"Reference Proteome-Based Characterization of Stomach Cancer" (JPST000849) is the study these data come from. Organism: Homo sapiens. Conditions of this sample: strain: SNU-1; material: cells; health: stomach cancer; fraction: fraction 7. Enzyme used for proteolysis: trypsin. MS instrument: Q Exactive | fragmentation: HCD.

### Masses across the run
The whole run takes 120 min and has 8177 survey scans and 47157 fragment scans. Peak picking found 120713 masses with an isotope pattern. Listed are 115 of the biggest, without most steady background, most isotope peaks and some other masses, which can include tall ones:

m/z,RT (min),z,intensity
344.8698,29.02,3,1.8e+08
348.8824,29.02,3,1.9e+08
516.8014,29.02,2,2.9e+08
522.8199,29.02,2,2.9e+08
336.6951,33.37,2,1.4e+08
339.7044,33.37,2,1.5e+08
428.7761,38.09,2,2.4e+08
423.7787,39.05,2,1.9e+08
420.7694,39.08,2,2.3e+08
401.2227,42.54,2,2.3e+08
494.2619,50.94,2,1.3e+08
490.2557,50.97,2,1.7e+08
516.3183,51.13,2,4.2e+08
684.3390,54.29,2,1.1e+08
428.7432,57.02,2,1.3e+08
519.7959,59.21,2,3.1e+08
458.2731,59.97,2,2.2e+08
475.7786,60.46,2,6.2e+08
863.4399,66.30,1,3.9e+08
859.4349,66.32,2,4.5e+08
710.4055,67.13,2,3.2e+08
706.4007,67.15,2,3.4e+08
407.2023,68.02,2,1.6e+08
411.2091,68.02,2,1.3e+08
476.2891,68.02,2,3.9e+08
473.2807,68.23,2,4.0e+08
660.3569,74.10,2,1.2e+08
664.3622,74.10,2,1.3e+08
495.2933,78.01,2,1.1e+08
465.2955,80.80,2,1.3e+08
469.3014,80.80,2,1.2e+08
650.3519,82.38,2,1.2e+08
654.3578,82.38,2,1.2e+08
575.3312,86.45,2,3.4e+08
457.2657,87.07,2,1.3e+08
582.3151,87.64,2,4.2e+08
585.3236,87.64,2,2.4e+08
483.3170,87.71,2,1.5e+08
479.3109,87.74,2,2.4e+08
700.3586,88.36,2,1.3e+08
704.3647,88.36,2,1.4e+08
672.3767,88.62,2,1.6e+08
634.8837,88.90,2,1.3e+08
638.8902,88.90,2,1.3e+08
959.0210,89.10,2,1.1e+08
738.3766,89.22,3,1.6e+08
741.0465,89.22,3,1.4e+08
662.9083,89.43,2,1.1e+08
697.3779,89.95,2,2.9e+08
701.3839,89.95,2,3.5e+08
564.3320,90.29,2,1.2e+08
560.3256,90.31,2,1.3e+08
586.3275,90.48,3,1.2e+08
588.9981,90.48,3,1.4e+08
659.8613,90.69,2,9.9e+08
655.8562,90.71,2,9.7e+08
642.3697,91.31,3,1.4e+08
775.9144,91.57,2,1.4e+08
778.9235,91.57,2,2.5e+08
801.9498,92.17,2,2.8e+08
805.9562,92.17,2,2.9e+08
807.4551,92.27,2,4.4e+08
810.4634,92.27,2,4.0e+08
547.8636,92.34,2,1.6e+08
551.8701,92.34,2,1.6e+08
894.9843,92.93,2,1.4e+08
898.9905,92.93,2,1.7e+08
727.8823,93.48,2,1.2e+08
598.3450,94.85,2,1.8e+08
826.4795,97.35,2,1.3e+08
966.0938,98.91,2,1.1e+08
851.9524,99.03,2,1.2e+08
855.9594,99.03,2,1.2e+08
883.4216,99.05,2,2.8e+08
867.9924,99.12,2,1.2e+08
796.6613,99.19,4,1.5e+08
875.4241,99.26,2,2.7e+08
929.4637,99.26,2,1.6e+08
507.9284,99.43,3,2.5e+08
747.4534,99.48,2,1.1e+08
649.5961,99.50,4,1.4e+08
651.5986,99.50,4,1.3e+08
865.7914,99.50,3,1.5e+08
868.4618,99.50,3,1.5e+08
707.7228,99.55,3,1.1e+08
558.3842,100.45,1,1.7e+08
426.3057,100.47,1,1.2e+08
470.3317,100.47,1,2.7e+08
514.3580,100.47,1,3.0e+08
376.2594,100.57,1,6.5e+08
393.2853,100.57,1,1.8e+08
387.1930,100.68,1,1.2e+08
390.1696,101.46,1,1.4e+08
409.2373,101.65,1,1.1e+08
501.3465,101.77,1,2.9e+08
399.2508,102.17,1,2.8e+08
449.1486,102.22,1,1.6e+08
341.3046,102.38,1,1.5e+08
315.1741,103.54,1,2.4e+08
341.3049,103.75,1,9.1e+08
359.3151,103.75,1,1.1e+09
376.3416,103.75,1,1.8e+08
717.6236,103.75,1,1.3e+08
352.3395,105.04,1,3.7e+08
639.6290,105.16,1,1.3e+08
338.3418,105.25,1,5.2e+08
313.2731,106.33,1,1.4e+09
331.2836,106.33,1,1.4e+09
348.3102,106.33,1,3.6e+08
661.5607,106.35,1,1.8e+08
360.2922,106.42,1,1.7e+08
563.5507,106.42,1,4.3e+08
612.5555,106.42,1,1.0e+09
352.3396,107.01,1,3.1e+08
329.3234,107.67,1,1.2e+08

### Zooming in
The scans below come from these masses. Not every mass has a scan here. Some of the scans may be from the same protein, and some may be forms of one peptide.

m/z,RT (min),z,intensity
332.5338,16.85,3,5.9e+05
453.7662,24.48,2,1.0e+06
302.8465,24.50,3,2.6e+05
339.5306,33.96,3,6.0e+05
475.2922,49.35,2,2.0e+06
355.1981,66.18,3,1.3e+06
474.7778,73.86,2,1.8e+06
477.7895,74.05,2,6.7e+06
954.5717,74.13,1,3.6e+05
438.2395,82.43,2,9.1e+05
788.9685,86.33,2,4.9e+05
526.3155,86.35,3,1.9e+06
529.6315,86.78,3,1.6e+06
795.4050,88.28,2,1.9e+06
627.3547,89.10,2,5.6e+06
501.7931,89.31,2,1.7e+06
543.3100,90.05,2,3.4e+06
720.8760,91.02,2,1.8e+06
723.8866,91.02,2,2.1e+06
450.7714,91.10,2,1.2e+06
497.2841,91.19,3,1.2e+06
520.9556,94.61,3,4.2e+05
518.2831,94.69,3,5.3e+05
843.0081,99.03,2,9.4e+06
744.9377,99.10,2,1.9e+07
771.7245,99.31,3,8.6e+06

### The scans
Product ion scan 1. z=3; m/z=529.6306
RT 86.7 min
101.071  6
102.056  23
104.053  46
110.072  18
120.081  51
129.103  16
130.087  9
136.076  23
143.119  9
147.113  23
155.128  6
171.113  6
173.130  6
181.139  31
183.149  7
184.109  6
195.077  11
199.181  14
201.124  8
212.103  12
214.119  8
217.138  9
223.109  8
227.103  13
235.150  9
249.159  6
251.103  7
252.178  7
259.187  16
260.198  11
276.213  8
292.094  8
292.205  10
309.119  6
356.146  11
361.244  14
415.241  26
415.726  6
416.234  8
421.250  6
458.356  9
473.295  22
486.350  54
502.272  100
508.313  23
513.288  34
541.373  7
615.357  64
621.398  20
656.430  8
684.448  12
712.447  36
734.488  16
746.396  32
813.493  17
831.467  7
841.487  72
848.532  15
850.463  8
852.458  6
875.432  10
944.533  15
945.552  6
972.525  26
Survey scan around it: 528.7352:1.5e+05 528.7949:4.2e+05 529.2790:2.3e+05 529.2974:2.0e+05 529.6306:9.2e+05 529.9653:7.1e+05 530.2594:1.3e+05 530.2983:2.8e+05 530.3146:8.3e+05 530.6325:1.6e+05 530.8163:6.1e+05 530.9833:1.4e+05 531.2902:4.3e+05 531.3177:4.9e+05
Proposed peptide: IR[+6.0201]PLPEEMLSYAR[+6.0201] (confidence 99%)
Peak labels: 102.06 imm(E), 104.05 imm(M), 136.08 imm(Y), 173.13 int(LS-CO), 181.14 y1, 201.12 int(LS), 223.11 int(SY-CO), 227.10 int(PE), 235.15 y2-NH3, 251.10 int(SY), 252.18 y2, 259.19 b2-NH3, 276.21 b2, 292.21 b5++, 356.15 int(PEE), 415.24 y3, 421.25 b7++, 458.36 a4, 486.35 b4, 502.27 y4, 615.36 y5, 684.45 a6, 712.45 b6, 746.40 y6, 813.49 a7, 841.49 b7, 875.43 y7, 944.53 a8, 972.53 b8

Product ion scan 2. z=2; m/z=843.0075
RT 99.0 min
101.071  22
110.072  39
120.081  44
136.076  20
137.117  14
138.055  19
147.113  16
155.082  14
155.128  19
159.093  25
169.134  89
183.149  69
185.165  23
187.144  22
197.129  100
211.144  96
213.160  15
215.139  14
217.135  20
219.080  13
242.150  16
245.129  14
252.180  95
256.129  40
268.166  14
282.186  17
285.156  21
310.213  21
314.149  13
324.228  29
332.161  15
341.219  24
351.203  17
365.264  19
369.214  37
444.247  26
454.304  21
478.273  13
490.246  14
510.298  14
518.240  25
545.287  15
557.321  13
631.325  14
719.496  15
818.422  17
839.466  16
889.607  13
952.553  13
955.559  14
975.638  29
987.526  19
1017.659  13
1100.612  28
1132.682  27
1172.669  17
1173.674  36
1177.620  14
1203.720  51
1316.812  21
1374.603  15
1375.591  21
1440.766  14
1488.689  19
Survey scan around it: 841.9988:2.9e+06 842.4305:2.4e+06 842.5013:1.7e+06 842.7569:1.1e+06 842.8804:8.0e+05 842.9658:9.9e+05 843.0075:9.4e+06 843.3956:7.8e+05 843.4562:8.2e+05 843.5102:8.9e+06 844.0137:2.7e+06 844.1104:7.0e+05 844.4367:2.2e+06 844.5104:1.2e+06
Proposed peptide: SAPLIADQAVLQLLPK[+8.0142] (confidence 99%)
Peak labels: 101.07 imm(Q), 137.12 y1-H2O, 155.13 y1, 252.18 y2, 256.13 b3, 324.23 int(PLI), 341.22 a4, 351.20 b4-H2O, 365.26 y3, 369.21 b4, 454.30 int(VLQL), 719.50 y6, 889.61 y8, 1017.66 y9, 1132.68 y10, 1203.72 y11, 1316.81 y12

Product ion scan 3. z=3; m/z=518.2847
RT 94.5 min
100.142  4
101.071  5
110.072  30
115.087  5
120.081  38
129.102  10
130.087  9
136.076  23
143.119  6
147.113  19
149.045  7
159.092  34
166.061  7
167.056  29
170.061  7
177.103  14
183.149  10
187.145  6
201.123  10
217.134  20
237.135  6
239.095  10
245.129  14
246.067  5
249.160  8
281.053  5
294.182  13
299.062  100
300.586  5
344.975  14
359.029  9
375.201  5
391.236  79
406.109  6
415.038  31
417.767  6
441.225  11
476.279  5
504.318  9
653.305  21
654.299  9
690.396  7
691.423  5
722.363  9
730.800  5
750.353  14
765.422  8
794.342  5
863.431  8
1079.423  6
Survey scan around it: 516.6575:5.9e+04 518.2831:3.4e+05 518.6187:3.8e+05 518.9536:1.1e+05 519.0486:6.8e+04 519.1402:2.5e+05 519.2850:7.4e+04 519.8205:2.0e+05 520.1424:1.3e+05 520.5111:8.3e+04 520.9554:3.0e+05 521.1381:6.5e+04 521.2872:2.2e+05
Proposed peptide: GFVHPDPLWIPFK (confidence 99%)
Peak labels: 110.07 imm(H), 120.08 imm(F), 129.10 y1-H2O, 130.09 y1-NH3, 147.11 y1, 159.09 imm(W), 177.10 a2, 217.13 int(PF-CO), 237.14 int(VH), 245.13 int(PF), 294.18 y2, 391.24 y3, 441.23 b4, 504.32 y4, 653.31 b6, 690.40 y5, 722.36 a7, 750.35 b7, 863.43 b8

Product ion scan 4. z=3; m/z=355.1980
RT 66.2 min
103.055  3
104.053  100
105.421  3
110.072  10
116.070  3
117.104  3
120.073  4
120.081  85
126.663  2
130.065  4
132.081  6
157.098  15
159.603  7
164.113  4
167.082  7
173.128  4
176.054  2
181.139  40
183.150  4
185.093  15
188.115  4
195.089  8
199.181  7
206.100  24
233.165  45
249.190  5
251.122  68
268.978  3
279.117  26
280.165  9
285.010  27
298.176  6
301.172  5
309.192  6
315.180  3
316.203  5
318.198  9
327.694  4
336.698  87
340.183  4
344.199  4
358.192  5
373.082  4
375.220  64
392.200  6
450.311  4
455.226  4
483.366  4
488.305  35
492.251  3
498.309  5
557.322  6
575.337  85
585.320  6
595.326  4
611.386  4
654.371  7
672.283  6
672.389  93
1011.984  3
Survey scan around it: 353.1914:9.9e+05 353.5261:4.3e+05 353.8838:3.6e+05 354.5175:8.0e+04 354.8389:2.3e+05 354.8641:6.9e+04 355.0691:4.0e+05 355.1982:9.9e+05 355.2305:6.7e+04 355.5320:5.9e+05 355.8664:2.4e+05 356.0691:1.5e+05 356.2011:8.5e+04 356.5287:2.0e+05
Proposed peptide: MFLPSLGHR[+6.0201] (confidence 99%)
Peak labels: 104.05 imm(M), 110.07 imm(H), 120.08 imm(F), 157.10 int(PS-CO), 159.60 y2++, 164.11 y1-NH3, 167.08 int(PS-H2O), 181.14 y1, 185.09 int(PS), 188.12 y3++, 195.09 int(GH), 251.12 a2, 279.12 b2, 280.17 int(LPS-H2O), 298.18 int(LPS), 301.17 y2-NH3, 318.20 y2, 327.69 y6-H2O++, 336.70 y6++, 358.19 y3-NH3, 375.22 y3, 392.20 b3, 488.31 y4, 557.32 y5-H2O, 575.34 y5, 672.39 y6

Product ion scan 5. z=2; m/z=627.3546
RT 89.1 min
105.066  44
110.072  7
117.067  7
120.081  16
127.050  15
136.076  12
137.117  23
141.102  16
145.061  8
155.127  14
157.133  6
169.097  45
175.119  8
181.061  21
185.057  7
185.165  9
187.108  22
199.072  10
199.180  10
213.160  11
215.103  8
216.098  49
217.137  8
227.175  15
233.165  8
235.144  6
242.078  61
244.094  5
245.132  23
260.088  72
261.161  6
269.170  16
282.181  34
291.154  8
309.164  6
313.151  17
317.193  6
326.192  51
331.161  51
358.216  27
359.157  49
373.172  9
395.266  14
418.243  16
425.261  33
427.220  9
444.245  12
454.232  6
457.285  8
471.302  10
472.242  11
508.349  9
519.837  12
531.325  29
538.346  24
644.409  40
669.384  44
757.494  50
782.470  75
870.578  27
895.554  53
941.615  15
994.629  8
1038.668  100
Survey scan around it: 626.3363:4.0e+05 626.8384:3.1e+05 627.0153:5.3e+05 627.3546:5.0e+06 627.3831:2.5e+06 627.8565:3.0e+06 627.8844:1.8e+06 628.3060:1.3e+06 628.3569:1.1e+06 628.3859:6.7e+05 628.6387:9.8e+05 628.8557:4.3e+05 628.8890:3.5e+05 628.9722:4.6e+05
Proposed peptide: GSDVIIMLVGNK[+8.0142] (confidence 99%)
Peak labels: 117.07 a2, 127.05 b2-H2O, 137.12 y1-H2O, 145.06 b2, 155.13 y1, 242.08 b3-H2O, 260.09 b3, 269.17 y2, 309.16 y3-NH3, 326.19 y3, 331.16 a4, 358.22 int(IIM), 359.16 b4, 425.26 y4, 444.25 a5, 454.23 b5-H2O, 457.29 int(VIIM), 471.30 int(IIML), 472.24 b5, 538.35 y5, 669.38 y6, 782.47 y7, 895.55 y8, 994.63 y9

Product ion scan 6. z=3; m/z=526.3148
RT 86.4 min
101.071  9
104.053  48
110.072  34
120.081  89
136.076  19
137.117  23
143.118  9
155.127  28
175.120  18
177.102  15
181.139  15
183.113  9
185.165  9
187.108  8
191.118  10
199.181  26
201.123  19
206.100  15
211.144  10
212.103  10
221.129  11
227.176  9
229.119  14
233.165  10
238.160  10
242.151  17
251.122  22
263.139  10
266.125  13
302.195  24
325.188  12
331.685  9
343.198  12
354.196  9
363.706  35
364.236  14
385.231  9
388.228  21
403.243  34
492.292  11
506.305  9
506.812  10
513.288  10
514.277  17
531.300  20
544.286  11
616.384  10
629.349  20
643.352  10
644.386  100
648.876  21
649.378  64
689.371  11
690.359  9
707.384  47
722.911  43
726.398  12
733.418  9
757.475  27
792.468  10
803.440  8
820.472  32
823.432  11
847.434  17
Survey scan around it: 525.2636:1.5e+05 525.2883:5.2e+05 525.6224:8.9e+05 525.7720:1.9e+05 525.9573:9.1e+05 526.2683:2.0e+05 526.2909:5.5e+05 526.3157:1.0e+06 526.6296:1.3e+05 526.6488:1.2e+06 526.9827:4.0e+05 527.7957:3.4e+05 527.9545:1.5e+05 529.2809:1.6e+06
Proposed peptide: LIHQTNLILQTFK[+8.0142] (confidence 99%)
Peak labels: 101.07 imm(Q), 110.07 imm(H), 120.08 imm(F), 137.12 y1-H2O, 155.13 y1, 199.18 a2, 227.18 b2, 242.15 int(LQ), 266.13 int(HQ), 302.20 y2, 325.19 int(LQT-H2O), 343.20 int(LQT), 354.20 b6++, 364.24 b3, 385.23 y3-H2O, 403.24 y3, 492.29 b4, 513.29 y4-H2O, 514.28 y4-NH3, 531.30 y4, 644.39 y5, 689.37 b6-H2O, 690.36 b6-NH3, 707.38 b6, 757.48 y6, 792.47 a7, 803.44 b7-NH3, 820.47 b7

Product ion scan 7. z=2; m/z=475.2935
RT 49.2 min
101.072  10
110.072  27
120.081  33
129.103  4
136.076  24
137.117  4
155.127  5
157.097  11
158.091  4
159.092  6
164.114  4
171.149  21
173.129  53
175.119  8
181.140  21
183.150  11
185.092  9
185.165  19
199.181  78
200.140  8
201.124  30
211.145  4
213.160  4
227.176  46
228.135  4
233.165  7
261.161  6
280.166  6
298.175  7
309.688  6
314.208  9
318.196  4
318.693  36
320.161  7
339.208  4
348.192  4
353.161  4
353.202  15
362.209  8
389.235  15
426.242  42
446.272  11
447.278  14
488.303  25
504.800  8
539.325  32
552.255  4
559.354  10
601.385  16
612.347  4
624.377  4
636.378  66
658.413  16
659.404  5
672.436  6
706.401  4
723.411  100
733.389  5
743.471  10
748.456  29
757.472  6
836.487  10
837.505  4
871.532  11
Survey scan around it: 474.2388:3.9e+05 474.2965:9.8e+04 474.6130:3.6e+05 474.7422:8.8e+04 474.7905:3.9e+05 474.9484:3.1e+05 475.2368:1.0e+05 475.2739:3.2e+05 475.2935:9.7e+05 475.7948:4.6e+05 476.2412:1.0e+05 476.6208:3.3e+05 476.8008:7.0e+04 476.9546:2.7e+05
Proposed peptide: LLSPLSSAR[+6.0201] (confidence 99%)
Peak labels: 157.10 int(SP-CO), 164.11 y1-NH3, 173.13 int(LS-CO), 181.14 y1, 183.15 int(PL-CO), 185.09 int(SP), 199.18 a2, 201.12 int(LS), 211.15 int(PL), 227.18 b2, 261.16 y5-H2O++, 280.17 int(LSP-H2O), 298.18 int(LSP), 309.69 y6-H2O++, 314.21 b3, 318.69 y6++, 339.21 y3, 353.20 y7-H2O++, 362.21 y7++, 426.24 y4, 539.33 y5, 636.38 y6, 723.41 y7

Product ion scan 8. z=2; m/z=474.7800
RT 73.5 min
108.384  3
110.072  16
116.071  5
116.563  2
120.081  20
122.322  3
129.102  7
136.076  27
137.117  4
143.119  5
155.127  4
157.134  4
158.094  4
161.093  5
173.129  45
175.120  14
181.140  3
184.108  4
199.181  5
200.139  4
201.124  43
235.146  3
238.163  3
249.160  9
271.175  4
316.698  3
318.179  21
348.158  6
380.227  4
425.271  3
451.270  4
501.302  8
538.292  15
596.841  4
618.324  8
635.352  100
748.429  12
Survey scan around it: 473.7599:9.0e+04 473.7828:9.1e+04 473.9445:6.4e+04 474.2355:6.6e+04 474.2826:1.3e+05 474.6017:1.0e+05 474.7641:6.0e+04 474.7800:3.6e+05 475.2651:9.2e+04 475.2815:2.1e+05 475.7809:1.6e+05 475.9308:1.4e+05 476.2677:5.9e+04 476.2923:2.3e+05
Proposed peptide: SLIPSYIR (confidence 98%)
Peak labels: 136.08 imm(Y), 158.09 y1-NH3, 173.13 a2, 175.12 y1, 201.12 b2, 271.18 y2-NH3, 318.18 y5++, 348.16 int(PSY), 451.27 y3, 538.29 y4, 618.32 y5-NH3, 635.35 y5, 748.43 y6

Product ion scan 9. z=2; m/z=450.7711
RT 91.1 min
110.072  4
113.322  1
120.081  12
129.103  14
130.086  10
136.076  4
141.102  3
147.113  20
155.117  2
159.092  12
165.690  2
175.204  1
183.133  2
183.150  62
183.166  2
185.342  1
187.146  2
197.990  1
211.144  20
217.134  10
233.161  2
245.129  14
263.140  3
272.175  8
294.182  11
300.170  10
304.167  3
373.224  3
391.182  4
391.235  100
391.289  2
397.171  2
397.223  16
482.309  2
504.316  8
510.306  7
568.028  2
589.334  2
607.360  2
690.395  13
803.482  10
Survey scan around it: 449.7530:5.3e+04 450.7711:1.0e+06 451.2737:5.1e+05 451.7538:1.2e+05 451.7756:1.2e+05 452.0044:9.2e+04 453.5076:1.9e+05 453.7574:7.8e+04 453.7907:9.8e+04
Against scan 3, this peptide measures about 652.30 Da lighter. Shared peaks include scan 3's y1, y2, y3, y4 and y5.
Proposed peptide: PLWIPFK (confidence 99%)
Peak labels: 120.08 imm(F), 129.10 y1-H2O, 130.09 y1-NH3, 147.11 y1, 159.09 imm(W), 183.15 a2, 211.14 b2, 217.13 int(PF-CO), 245.13 int(PF), 272.18 int(LW-CO), 294.18 y2, 300.17 int(LW), 373.22 y3-H2O, 391.24 y3, 397.22 b3, 504.32 y4, 510.31 b4, 607.36 b5, 690.40 y5, 803.48 y6

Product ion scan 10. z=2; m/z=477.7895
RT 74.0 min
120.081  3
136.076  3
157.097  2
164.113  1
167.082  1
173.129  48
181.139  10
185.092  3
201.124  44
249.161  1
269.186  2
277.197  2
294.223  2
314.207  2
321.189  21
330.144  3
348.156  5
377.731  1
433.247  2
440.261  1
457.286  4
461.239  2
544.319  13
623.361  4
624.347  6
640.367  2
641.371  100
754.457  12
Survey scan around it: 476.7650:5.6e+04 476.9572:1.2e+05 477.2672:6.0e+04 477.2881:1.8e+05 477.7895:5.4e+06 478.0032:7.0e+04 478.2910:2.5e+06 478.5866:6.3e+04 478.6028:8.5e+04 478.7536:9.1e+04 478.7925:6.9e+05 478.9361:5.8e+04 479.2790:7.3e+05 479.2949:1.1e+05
Compared with scan 8, the neutral mass is about 6.02 Da heavier. The peaks in common include that scan's b2. Shifted by that mass, divided by the ion's charge: that scan's y1 to 181.14, y3 to 457.29, y4 to 544.32, y5 to 641.37, y5++ to 321.19.
Proposed peptide: SLIPSYIR[+6.0201] (confidence 99%)
Peak labels: 136.08 imm(Y), 157.10 int(PS-CO), 164.11 y1-NH3, 167.08 int(PS-H2O), 173.13 a2, 181.14 y1, 185.09 int(PS), 201.12 b2, 277.20 y2-NH3, 294.22 y2, 314.21 b3, 321.19 y5++, 330.14 int(PSY-H2O), 348.16 int(PSY), 377.73 y6++, 440.26 y3-NH3, 457.29 y3, 461.24 int(IPSY), 544.32 y4, 623.36 y5-H2O, 624.35 y5-NH3, 641.37 y5, 754.46 y6

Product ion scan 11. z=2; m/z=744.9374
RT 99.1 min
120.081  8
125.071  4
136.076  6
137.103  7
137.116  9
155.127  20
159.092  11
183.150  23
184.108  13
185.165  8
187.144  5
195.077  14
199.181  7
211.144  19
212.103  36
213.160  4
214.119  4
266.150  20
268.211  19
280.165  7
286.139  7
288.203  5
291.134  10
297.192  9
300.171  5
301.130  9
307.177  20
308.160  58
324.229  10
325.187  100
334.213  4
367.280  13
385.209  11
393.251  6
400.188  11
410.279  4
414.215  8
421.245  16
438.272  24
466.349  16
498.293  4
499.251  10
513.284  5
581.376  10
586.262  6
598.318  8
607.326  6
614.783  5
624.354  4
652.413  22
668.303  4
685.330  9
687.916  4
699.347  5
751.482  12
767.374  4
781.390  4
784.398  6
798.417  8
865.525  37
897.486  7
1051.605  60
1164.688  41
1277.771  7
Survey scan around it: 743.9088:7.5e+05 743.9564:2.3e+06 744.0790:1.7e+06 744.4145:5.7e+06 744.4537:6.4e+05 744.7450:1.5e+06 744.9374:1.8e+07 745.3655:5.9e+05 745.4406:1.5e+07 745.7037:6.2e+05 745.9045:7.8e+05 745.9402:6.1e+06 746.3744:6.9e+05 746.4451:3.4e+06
Proposed peptide: NPILWNVADVVIK[+8.0142] (confidence 99%)
Peak labels: 137.12 y1-H2O, 155.13 y1, 159.09 imm(W), 183.15 int(PI-CO), 184.11 a2, 185.17 int(VI-CO), 195.08 b2-NH3, 211.14 int(PI), 212.10 b2, 213.16 int(VI), 214.12 int(NV), 268.21 y2, 286.14 int(VAD), 297.19 a3, 300.17 int(LW), 301.13 int(WN), 307.18 b3-H2O, 308.16 b3-NH3, 324.23 int(PIL), 325.19 b3, 367.28 y3, 385.21 int(VADV), 410.28 a4, 414.22 int(LWN), 421.25 b4-NH3, 438.27 b4, 466.35 y4, 513.28 int(LWNV), 581.38 y5, 607.33 b5-NH3, 624.35 b5, 652.41 y6, 687.92 y12++, 751.48 y7, 865.53 y8, 1051.61 y9, 1164.69 y10, 1277.77 y11

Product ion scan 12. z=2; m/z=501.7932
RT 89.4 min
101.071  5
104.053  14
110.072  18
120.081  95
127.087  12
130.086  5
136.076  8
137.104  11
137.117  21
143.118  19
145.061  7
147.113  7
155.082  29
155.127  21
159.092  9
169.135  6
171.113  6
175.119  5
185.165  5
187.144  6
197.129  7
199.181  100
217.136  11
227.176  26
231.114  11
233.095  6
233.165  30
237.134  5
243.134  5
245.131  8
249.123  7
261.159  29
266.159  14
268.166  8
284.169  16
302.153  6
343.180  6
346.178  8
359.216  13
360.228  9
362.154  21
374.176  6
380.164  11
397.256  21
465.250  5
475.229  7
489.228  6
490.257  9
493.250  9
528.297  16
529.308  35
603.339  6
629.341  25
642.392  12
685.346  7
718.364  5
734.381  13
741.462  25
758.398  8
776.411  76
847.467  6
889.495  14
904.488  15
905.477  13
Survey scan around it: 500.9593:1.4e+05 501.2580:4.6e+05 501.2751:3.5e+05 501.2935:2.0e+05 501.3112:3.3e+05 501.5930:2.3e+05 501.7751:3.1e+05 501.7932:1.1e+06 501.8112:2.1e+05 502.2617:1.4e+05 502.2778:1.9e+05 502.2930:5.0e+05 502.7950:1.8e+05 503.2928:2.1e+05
Proposed peptide: LLFTMLEK[+8.0142] (confidence 99%)
Peak labels: 104.05 imm(M), 120.08 imm(F), 137.12 y1-H2O, 155.13 y1, 199.18 a2, 217.14 int(ML-CO), 227.18 b2, 231.11 int(FT-H2O), 233.10 int(TM), 233.17 int(LF-CO), 243.13 int(LE), 245.13 int(ML), 249.12 int(FT), 261.16 int(LF), 266.16 y2-H2O, 284.17 y2, 346.18 int(TML), 362.15 int(FTM-H2O), 374.18 int(MLE), 380.16 int(FTM), 397.26 y3, 493.25 int(LFTM), 528.30 y4, 629.34 y5, 758.40 y6-H2O, 776.41 y6, 889.50 y7

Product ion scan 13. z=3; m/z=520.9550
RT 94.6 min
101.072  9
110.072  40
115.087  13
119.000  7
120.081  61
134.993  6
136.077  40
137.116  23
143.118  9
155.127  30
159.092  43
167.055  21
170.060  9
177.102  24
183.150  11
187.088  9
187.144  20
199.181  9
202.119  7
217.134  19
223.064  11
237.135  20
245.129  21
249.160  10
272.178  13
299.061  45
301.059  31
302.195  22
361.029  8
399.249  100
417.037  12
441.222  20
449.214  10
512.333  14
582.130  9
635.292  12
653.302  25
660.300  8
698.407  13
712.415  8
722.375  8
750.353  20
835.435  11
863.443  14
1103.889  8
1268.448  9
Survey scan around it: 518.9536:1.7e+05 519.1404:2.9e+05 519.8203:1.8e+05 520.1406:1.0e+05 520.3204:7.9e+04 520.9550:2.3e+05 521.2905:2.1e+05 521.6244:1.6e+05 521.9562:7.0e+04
Relative to scan 3, the neutral mass is about 8.01 Da heavier. Shared peaks include that scan's b4, b6, b7 and b8. Moved by the same mass: that scan's y1 to 155.13, y2 to 302.20, y3 to 399.25, y4 to 512.33, y5 to 698.41.
Proposed peptide: GFVHPDPLWIPFK[+8.0142] (confidence 99%)
Peak labels: 110.07 imm(H), 120.08 imm(F), 137.12 y1-H2O, 155.13 y1, 159.09 imm(W), 177.10 a2, 187.09 b2-H2O, 217.13 int(PF-CO), 237.14 int(VH), 245.13 int(PF), 302.20 y2, 399.25 y3, 441.22 b4, 449.21 int(VHPD), 512.33 y4, 635.29 b6-H2O, 653.30 b6, 698.41 y5, 750.35 b7, 863.44 b8

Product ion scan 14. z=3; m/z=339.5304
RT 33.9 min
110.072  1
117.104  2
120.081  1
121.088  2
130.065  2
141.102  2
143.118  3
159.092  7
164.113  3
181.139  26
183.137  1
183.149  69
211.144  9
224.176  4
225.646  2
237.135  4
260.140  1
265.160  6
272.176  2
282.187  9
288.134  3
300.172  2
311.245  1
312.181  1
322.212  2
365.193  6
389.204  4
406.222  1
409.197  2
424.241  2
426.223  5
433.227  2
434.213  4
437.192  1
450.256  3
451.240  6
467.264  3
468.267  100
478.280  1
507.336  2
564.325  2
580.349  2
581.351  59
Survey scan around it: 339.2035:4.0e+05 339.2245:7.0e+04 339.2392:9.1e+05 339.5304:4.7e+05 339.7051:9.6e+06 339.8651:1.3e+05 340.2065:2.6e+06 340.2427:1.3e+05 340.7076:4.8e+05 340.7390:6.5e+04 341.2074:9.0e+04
Proposed peptide: no reliable match

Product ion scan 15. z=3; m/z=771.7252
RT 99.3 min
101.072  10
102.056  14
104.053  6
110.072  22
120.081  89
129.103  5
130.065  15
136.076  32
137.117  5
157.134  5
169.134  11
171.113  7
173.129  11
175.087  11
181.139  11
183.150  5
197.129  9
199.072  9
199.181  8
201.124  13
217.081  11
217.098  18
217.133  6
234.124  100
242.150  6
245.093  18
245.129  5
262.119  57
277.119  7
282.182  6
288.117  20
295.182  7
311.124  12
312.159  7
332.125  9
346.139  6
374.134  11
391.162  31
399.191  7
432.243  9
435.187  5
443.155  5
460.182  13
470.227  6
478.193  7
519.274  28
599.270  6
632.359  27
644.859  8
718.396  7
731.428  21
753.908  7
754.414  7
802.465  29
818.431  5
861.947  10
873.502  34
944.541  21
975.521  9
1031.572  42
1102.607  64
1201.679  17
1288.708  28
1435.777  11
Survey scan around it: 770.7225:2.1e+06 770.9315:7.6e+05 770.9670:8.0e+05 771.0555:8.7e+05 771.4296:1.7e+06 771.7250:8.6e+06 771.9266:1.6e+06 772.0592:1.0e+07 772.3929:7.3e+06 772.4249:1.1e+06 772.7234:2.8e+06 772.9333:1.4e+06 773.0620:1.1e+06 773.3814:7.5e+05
Proposed peptide: NFESLSEAFSVASAAAVLSHNR[+6.0201] (confidence 99%)
Peak labels: 102.06 imm(E), 110.07 imm(H), 120.08 imm(F), 171.11 int(VA), 173.13 int(SL-CO), 181.14 y1, 199.07 int(ES-H2O), 201.12 int(SL), 217.08 int(ES), 234.12 a2, 242.15 int(AAV), 245.09 b2-NH3, 262.12 b2, 277.12 int(FE), 288.12 int(SEA), 295.18 y2, 374.13 b3-NH3, 391.16 b3, 432.24 y3, 435.19 int(SEAF), 460.18 b4-H2O, 478.19 b4, 519.27 y4, 632.36 y5, 644.86 y13++, 718.40 y14++, 731.43 y6, 753.91 y15++, 754.41 y15++ iso1, 802.47 y7, 818.43 y16++, 861.95 y17++, 873.50 y8, 944.54 y9, 1031.57 y10, 1102.61 y11, 1201.68 y12, 1288.71 y13, 1435.78 y14

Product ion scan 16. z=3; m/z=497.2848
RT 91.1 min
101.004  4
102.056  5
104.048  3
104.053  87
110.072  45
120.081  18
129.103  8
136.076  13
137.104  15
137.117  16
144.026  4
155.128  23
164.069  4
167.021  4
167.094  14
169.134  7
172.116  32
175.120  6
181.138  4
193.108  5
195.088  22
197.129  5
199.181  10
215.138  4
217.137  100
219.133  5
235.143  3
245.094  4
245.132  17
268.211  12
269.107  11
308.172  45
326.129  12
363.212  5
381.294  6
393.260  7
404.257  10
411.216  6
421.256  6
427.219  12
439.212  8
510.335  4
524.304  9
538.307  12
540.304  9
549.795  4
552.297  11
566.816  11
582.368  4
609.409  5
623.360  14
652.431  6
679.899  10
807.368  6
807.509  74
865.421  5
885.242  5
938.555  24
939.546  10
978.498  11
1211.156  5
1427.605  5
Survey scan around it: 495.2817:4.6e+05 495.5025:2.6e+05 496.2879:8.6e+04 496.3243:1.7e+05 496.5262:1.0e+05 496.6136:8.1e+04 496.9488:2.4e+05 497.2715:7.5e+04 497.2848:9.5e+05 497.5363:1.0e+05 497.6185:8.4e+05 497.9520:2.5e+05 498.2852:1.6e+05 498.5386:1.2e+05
Proposed peptide: MLLGHMPTVELLK[+8.0142] (confidence 99%)
Peak labels: 102.06 imm(E), 104.05 imm(M), 110.07 imm(H), 137.12 y1-H2O, 155.13 y1, 167.09 int(GH-CO), 195.09 int(GH), 217.14 a2, 245.13 b2, 268.21 y2, 269.11 int(HM), 308.17 int(LGH), 326.13 int(GHM), 381.29 y3, 404.26 y7++, 421.26 int(LLGH), 427.22 int(PTVE), 439.21 int(LGHM), 510.34 y4, 524.30 a5, 538.31 y9++, 540.30 int(PTVEL), 552.30 b5, 566.82 y10++, 609.41 y5, 623.36 y11++, 679.90 y12++, 807.51 y7, 938.56 y8

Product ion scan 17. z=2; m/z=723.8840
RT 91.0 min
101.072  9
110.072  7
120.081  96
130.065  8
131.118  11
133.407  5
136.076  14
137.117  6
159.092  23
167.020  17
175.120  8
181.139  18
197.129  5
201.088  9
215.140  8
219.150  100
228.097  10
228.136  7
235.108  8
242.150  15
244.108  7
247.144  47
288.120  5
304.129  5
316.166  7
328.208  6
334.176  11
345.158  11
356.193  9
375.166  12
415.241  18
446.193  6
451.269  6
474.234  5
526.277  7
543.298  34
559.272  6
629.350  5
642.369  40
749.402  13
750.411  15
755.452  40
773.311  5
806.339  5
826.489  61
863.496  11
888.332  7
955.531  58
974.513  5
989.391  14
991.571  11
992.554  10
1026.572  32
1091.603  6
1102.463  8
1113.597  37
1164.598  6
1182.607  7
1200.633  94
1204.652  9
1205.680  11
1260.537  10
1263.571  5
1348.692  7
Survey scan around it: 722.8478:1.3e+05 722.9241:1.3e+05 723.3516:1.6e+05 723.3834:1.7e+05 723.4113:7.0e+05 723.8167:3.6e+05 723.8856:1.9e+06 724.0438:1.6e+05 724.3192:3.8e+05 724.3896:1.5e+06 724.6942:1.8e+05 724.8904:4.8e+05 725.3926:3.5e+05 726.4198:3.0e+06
Proposed peptide: VFSSAEALVQSFR[+6.0201] (confidence 90%)
Peak labels: 101.07 imm(Q), 120.08 imm(F), 181.14 y1, 201.09 int(AE), 219.15 a2, 228.14 int(VQ), 235.11 int(FS), 247.14 b2, 288.12 int(SAE), 316.17 b3-H2O, 328.21 y2, 334.18 b3, 415.24 y3, 474.23 b5-H2O, 526.28 y4-NH3, 543.30 y4, 642.37 y5, 755.45 y6, 826.49 y7, 955.53 y8, 1026.57 y9, 1113.60 y10, 1200.63 y11

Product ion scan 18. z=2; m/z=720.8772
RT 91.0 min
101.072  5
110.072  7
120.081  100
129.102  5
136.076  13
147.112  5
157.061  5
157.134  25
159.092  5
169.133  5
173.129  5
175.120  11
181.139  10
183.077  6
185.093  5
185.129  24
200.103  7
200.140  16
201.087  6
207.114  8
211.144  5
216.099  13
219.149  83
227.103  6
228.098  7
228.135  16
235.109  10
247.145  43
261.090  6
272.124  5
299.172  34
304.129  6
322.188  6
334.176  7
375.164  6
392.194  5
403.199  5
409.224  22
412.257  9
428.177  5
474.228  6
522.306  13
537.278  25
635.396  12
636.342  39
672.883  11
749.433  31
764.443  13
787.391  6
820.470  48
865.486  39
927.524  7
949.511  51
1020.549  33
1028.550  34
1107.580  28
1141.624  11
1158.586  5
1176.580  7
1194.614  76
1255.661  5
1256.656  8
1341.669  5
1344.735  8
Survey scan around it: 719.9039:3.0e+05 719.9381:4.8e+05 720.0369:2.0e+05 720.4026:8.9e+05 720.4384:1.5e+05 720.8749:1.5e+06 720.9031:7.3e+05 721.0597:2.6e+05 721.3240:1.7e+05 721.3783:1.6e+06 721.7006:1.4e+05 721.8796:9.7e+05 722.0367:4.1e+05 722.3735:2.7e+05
Relative to scan 17, this peptide measures about 6.01 Da lighter. Shared peaks include that scan's b2 and b3. Shifted by that mass: scan 17's y1 to 175.12, y2 to 322.19, y3 to 409.22, y4 to 537.28, y5 to 636.34.
Proposed peptide: VFSSAEALVQSFR (confidence 99%)
Peak labels: 101.07 imm(Q), 120.08 imm(F), 157.13 int(AL-CO), 175.12 y1, 183.08 int(AE-H2O), 185.13 int(AL), 200.14 int(VQ-CO), 201.09 int(AE), 207.11 int(FS-CO), 216.10 int(QS), 219.15 a2, 228.14 int(VQ), 235.11 int(FS), 247.15 b2, 272.12 int(AEA), 322.19 y2, 334.18 b3, 392.19 y3-NH3, 403.20 b4-H2O, 409.22 y3, 412.26 int(ALVQ), 537.28 y4, 636.34 y5, 749.43 y6, 820.47 y7, 949.51 y8, 1020.55 y9, 1107.58 y10, 1194.61 y11, 1341.67 y12

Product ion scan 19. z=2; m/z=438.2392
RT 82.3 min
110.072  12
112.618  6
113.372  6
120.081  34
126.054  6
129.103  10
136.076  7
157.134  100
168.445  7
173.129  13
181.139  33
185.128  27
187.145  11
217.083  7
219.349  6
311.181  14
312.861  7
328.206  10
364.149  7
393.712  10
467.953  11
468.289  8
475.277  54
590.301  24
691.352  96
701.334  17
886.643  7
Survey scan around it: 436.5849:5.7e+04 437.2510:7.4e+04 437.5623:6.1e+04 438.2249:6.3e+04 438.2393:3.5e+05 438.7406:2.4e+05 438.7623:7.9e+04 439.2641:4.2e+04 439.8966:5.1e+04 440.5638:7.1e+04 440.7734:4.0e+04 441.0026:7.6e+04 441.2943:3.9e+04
Proposed peptide: ALTDFFR[+6.0201] (confidence 99%)
Peak labels: 120.08 imm(F), 157.13 a2, 181.14 y1, 185.13 b2, 217.08 int(TD), 311.18 y2-NH3, 328.21 y2, 364.15 int(TDF), 393.71 y6-H2O++, 475.28 y3, 590.30 y4, 691.35 y5

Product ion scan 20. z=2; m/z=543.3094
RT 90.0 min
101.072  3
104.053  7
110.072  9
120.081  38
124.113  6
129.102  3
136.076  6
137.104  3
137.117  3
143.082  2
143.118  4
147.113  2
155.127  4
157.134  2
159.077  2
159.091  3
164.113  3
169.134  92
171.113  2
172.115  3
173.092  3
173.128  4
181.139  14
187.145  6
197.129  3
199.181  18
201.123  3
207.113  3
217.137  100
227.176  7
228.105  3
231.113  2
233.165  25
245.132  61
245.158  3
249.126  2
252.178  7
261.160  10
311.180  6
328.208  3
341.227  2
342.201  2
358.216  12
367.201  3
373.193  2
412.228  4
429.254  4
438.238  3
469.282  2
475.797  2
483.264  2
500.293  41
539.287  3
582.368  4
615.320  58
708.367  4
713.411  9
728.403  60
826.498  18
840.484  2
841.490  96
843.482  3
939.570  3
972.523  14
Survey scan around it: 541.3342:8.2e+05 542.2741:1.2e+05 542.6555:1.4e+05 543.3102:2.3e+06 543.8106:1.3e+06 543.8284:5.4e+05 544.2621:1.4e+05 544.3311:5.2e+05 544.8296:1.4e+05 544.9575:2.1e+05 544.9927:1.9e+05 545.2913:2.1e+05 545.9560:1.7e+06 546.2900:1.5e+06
Proposed peptide: LMLLDATFR[+6.0201] (confidence 99%)
Peak labels: 104.05 imm(M), 120.08 imm(F), 164.11 y1-NH3, 173.09 int(AT), 181.14 y1, 199.18 int(LL-CO), 217.14 a2, 227.18 int(LL), 231.11 int(TF-H2O), 245.13 b2, 249.13 int(TF), 311.18 y2-NH3, 328.21 y2, 342.20 int(LLD), 358.22 b3, 412.23 y3-NH3, 429.25 y3, 483.26 y4-NH3, 500.29 y4, 615.32 y5, 728.40 y6, 841.49 y7, 972.52 y8

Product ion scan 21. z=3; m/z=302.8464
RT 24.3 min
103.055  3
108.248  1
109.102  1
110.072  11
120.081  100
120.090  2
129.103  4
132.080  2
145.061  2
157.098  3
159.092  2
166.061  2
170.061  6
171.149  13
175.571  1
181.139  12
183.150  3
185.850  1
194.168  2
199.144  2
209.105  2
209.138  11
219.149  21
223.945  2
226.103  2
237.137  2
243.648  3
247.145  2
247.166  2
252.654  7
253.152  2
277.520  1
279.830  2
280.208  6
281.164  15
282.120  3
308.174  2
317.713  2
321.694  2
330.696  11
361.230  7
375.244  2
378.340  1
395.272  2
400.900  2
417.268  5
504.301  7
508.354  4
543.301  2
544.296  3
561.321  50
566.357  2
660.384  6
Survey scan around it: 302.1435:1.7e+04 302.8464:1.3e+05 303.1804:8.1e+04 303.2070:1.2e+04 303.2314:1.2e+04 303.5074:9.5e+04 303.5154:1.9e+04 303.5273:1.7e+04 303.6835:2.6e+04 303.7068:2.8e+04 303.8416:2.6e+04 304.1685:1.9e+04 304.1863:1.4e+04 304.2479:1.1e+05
Proposed peptide: FVVGSHVR[+6.0201] (confidence 99%)
Peak labels: 110.07 imm(H), 120.08 imm(F), 129.10 int(VG-CO), 145.06 int(GS), 157.10 int(VG), 171.15 int(VV-CO), 181.14 y1, 199.14 int(VV), 209.14 y3++, 219.15 a2, 237.14 int(HV), 243.65 y4-H2O++, 247.15 b2, 252.65 y4++, 280.21 y2, 281.16 y5++, 282.12 int(GSH), 321.69 y6-H2O++, 330.70 y6++, 417.27 y3, 504.30 y4, 544.30 y5-NH3, 561.32 y5, 660.38 y6

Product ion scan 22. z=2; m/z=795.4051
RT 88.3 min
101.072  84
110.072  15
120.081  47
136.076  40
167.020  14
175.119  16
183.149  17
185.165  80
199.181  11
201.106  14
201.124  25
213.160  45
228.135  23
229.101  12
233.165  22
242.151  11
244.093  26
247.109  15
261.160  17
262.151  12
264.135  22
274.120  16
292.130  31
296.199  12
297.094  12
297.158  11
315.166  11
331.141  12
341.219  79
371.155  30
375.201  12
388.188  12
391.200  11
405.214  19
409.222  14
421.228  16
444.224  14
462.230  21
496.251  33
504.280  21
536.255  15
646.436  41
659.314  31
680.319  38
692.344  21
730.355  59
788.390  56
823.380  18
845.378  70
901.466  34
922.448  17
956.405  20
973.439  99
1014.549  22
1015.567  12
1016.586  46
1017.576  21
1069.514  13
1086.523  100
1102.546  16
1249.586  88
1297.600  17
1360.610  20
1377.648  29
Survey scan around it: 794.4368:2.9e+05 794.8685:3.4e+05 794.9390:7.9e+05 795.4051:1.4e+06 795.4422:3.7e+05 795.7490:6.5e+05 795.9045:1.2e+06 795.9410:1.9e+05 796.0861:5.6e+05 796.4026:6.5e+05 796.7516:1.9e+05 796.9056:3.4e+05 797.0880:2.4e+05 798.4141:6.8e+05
Proposed peptide: LVQYLQDAYSFSR (confidence 99%)
Peak labels: 101.07 imm(Q), 120.08 imm(F), 136.08 imm(Y), 175.12 y1, 185.17 a2, 213.16 b2, 228.14 int(VQ), 242.15 int(LQ), 244.09 int(QD), 262.15 y2, 264.14 int(QY-CO), 292.13 int(QY), 341.22 b3, 391.20 int(VQY), 405.21 int(QYL), 409.22 y3, 496.25 y4, 504.28 b4, 659.31 y5, 680.32 y11-H2O++, 730.36 y6, 845.38 y7, 956.41 y8-NH3, 973.44 y8, 1086.52 y9, 1249.59 y10, 1360.61 y11-NH3, 1377.65 y11

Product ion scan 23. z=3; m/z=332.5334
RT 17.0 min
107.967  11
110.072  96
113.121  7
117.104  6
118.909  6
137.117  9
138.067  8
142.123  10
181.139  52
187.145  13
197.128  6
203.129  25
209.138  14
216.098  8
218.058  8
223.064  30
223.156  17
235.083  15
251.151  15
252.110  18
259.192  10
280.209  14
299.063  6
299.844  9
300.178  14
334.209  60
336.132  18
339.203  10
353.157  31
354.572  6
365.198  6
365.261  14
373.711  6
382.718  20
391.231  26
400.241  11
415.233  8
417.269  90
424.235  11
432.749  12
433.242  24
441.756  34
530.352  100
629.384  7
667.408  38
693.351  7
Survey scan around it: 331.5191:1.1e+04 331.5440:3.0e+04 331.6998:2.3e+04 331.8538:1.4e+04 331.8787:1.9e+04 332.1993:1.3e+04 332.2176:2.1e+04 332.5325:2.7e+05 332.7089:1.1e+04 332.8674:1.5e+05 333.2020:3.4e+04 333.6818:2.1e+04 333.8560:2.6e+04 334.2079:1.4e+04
Proposed peptide: ITNHIHVR[+6.0201] (confidence 99%)
Peak labels: 110.07 imm(H), 181.14 y1, 187.15 a2, 197.13 b2-H2O, 209.14 y3++, 216.10 int(TN), 223.16 int(HI-CO), 251.15 int(HI), 252.11 int(NH), 280.21 y2, 334.21 y5++, 353.16 int(TNH), 382.72 y6-NH3++, 391.23 y6++, 400.24 y3-NH3, 417.27 y3, 432.75 y7-H2O++, 433.24 y7-NH3++, 441.76 y7++, 530.35 y4, 667.41 y5

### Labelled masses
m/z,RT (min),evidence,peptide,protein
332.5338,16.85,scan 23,ITNHIHVR[+6.0201],MCM2
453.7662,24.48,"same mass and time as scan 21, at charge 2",FVVGSHVR[+6.0201],MCM2
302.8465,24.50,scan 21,FVVGSHVR[+6.0201],MCM2
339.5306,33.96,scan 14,unknown,-
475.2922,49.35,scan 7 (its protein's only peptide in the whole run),LLSPLSSAR[+6.0201],RAVER1 (rests on one peptide)
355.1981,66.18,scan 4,MFLPSLGHR[+6.0201],EXOSC10
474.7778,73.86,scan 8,SLIPSYIR,RAB6A (or a close relative)
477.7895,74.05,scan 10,SLIPSYIR[+6.0201],RAB6A (or a close relative)
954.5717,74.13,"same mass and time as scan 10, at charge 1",SLIPSYIR[+6.0201],RAB6A (or a close relative)
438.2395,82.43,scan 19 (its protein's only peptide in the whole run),ALTDFFR[+6.0201],GCA (rests on one peptide)
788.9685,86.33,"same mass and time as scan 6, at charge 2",LIHQTNLILQTFK[+8.0142],PDCD10
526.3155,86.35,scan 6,LIHQTNLILQTFK[+8.0142],PDCD10
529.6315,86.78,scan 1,IR[+6.0201]PLPEEMLSYAR[+6.0201],EXOSC10
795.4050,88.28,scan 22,LVQYLQDAYSFSR,NCAPD2
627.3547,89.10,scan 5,GSDVIIMLVGNK[+8.0142],RAB6A (or a close relative)
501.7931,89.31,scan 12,LLFTMLEK[+8.0142],NCAPD2
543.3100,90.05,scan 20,LMLLDATFR[+6.0201],NCEH1
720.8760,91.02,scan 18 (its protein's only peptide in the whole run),VFSSAEALVQSFR,UBE3A (rests on one peptide)
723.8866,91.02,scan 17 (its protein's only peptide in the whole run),VFSSAEALVQSFR[+6.0201],UBE3A (rests on one peptide)
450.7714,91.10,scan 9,PLWIPFK,NCAPD2
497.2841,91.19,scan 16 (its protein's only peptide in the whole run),MLLGHMPTVELLK[+8.0142],PCID2 (rests on one peptide)
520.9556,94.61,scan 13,GFVHPDPLWIPFK[+8.0142],NCAPD2
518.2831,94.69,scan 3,GFVHPDPLWIPFK,NCAPD2
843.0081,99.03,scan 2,SAPLIADQAVLQLLPK[+8.0142],NCEH1
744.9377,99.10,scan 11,NPILWNVADVVIK[+8.0142],RPN2
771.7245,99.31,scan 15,NFESLSEAFSVASAAAVLSHNR[+6.0201],RPN2

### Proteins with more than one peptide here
- Scans 1 and 4: 2 peptides of Exosome complex component 10 (EXOSC10, Q01780). These scans cover residues 426-438 and 694-702 of its 885 residues.
- Scans 2 and 20: 2 peptides of Neutral cholesterol ester hydrolase 1 (NCEH1, Q6PIU2). These scans cover residues 33-41 and 324-339 of its 408 residues.
- Scans 3, 9, 12, 13 and 22: 4 peptides of Condensin complex subunit 1 (NCAPD2, Q15021). These scans cover residues 620-632, 856-868 and 1058-1065 of its 1401 residues.
- Scans 5, 8 and 10: 2 peptides of Ras-related protein Rab-6A (RAB6A, P20340). These scans cover residues 77-84 and 116-127 of its 208 residues. Each could also come from a close relative.
- Scans 11 and 15: 2 peptides of Dolichyl-diphosphooligosaccharide--protein glycosyltransferase subunit 2 (RPN2, P04844). These scans cover residues 245-266 and 492-504 of its 631 residues.
- Scans 21 and 23: 2 peptides of DNA replication licensing factor MCM2 (MCM2, P49736). These scans cover residues 277-284 and 678-685 of its 904 residues.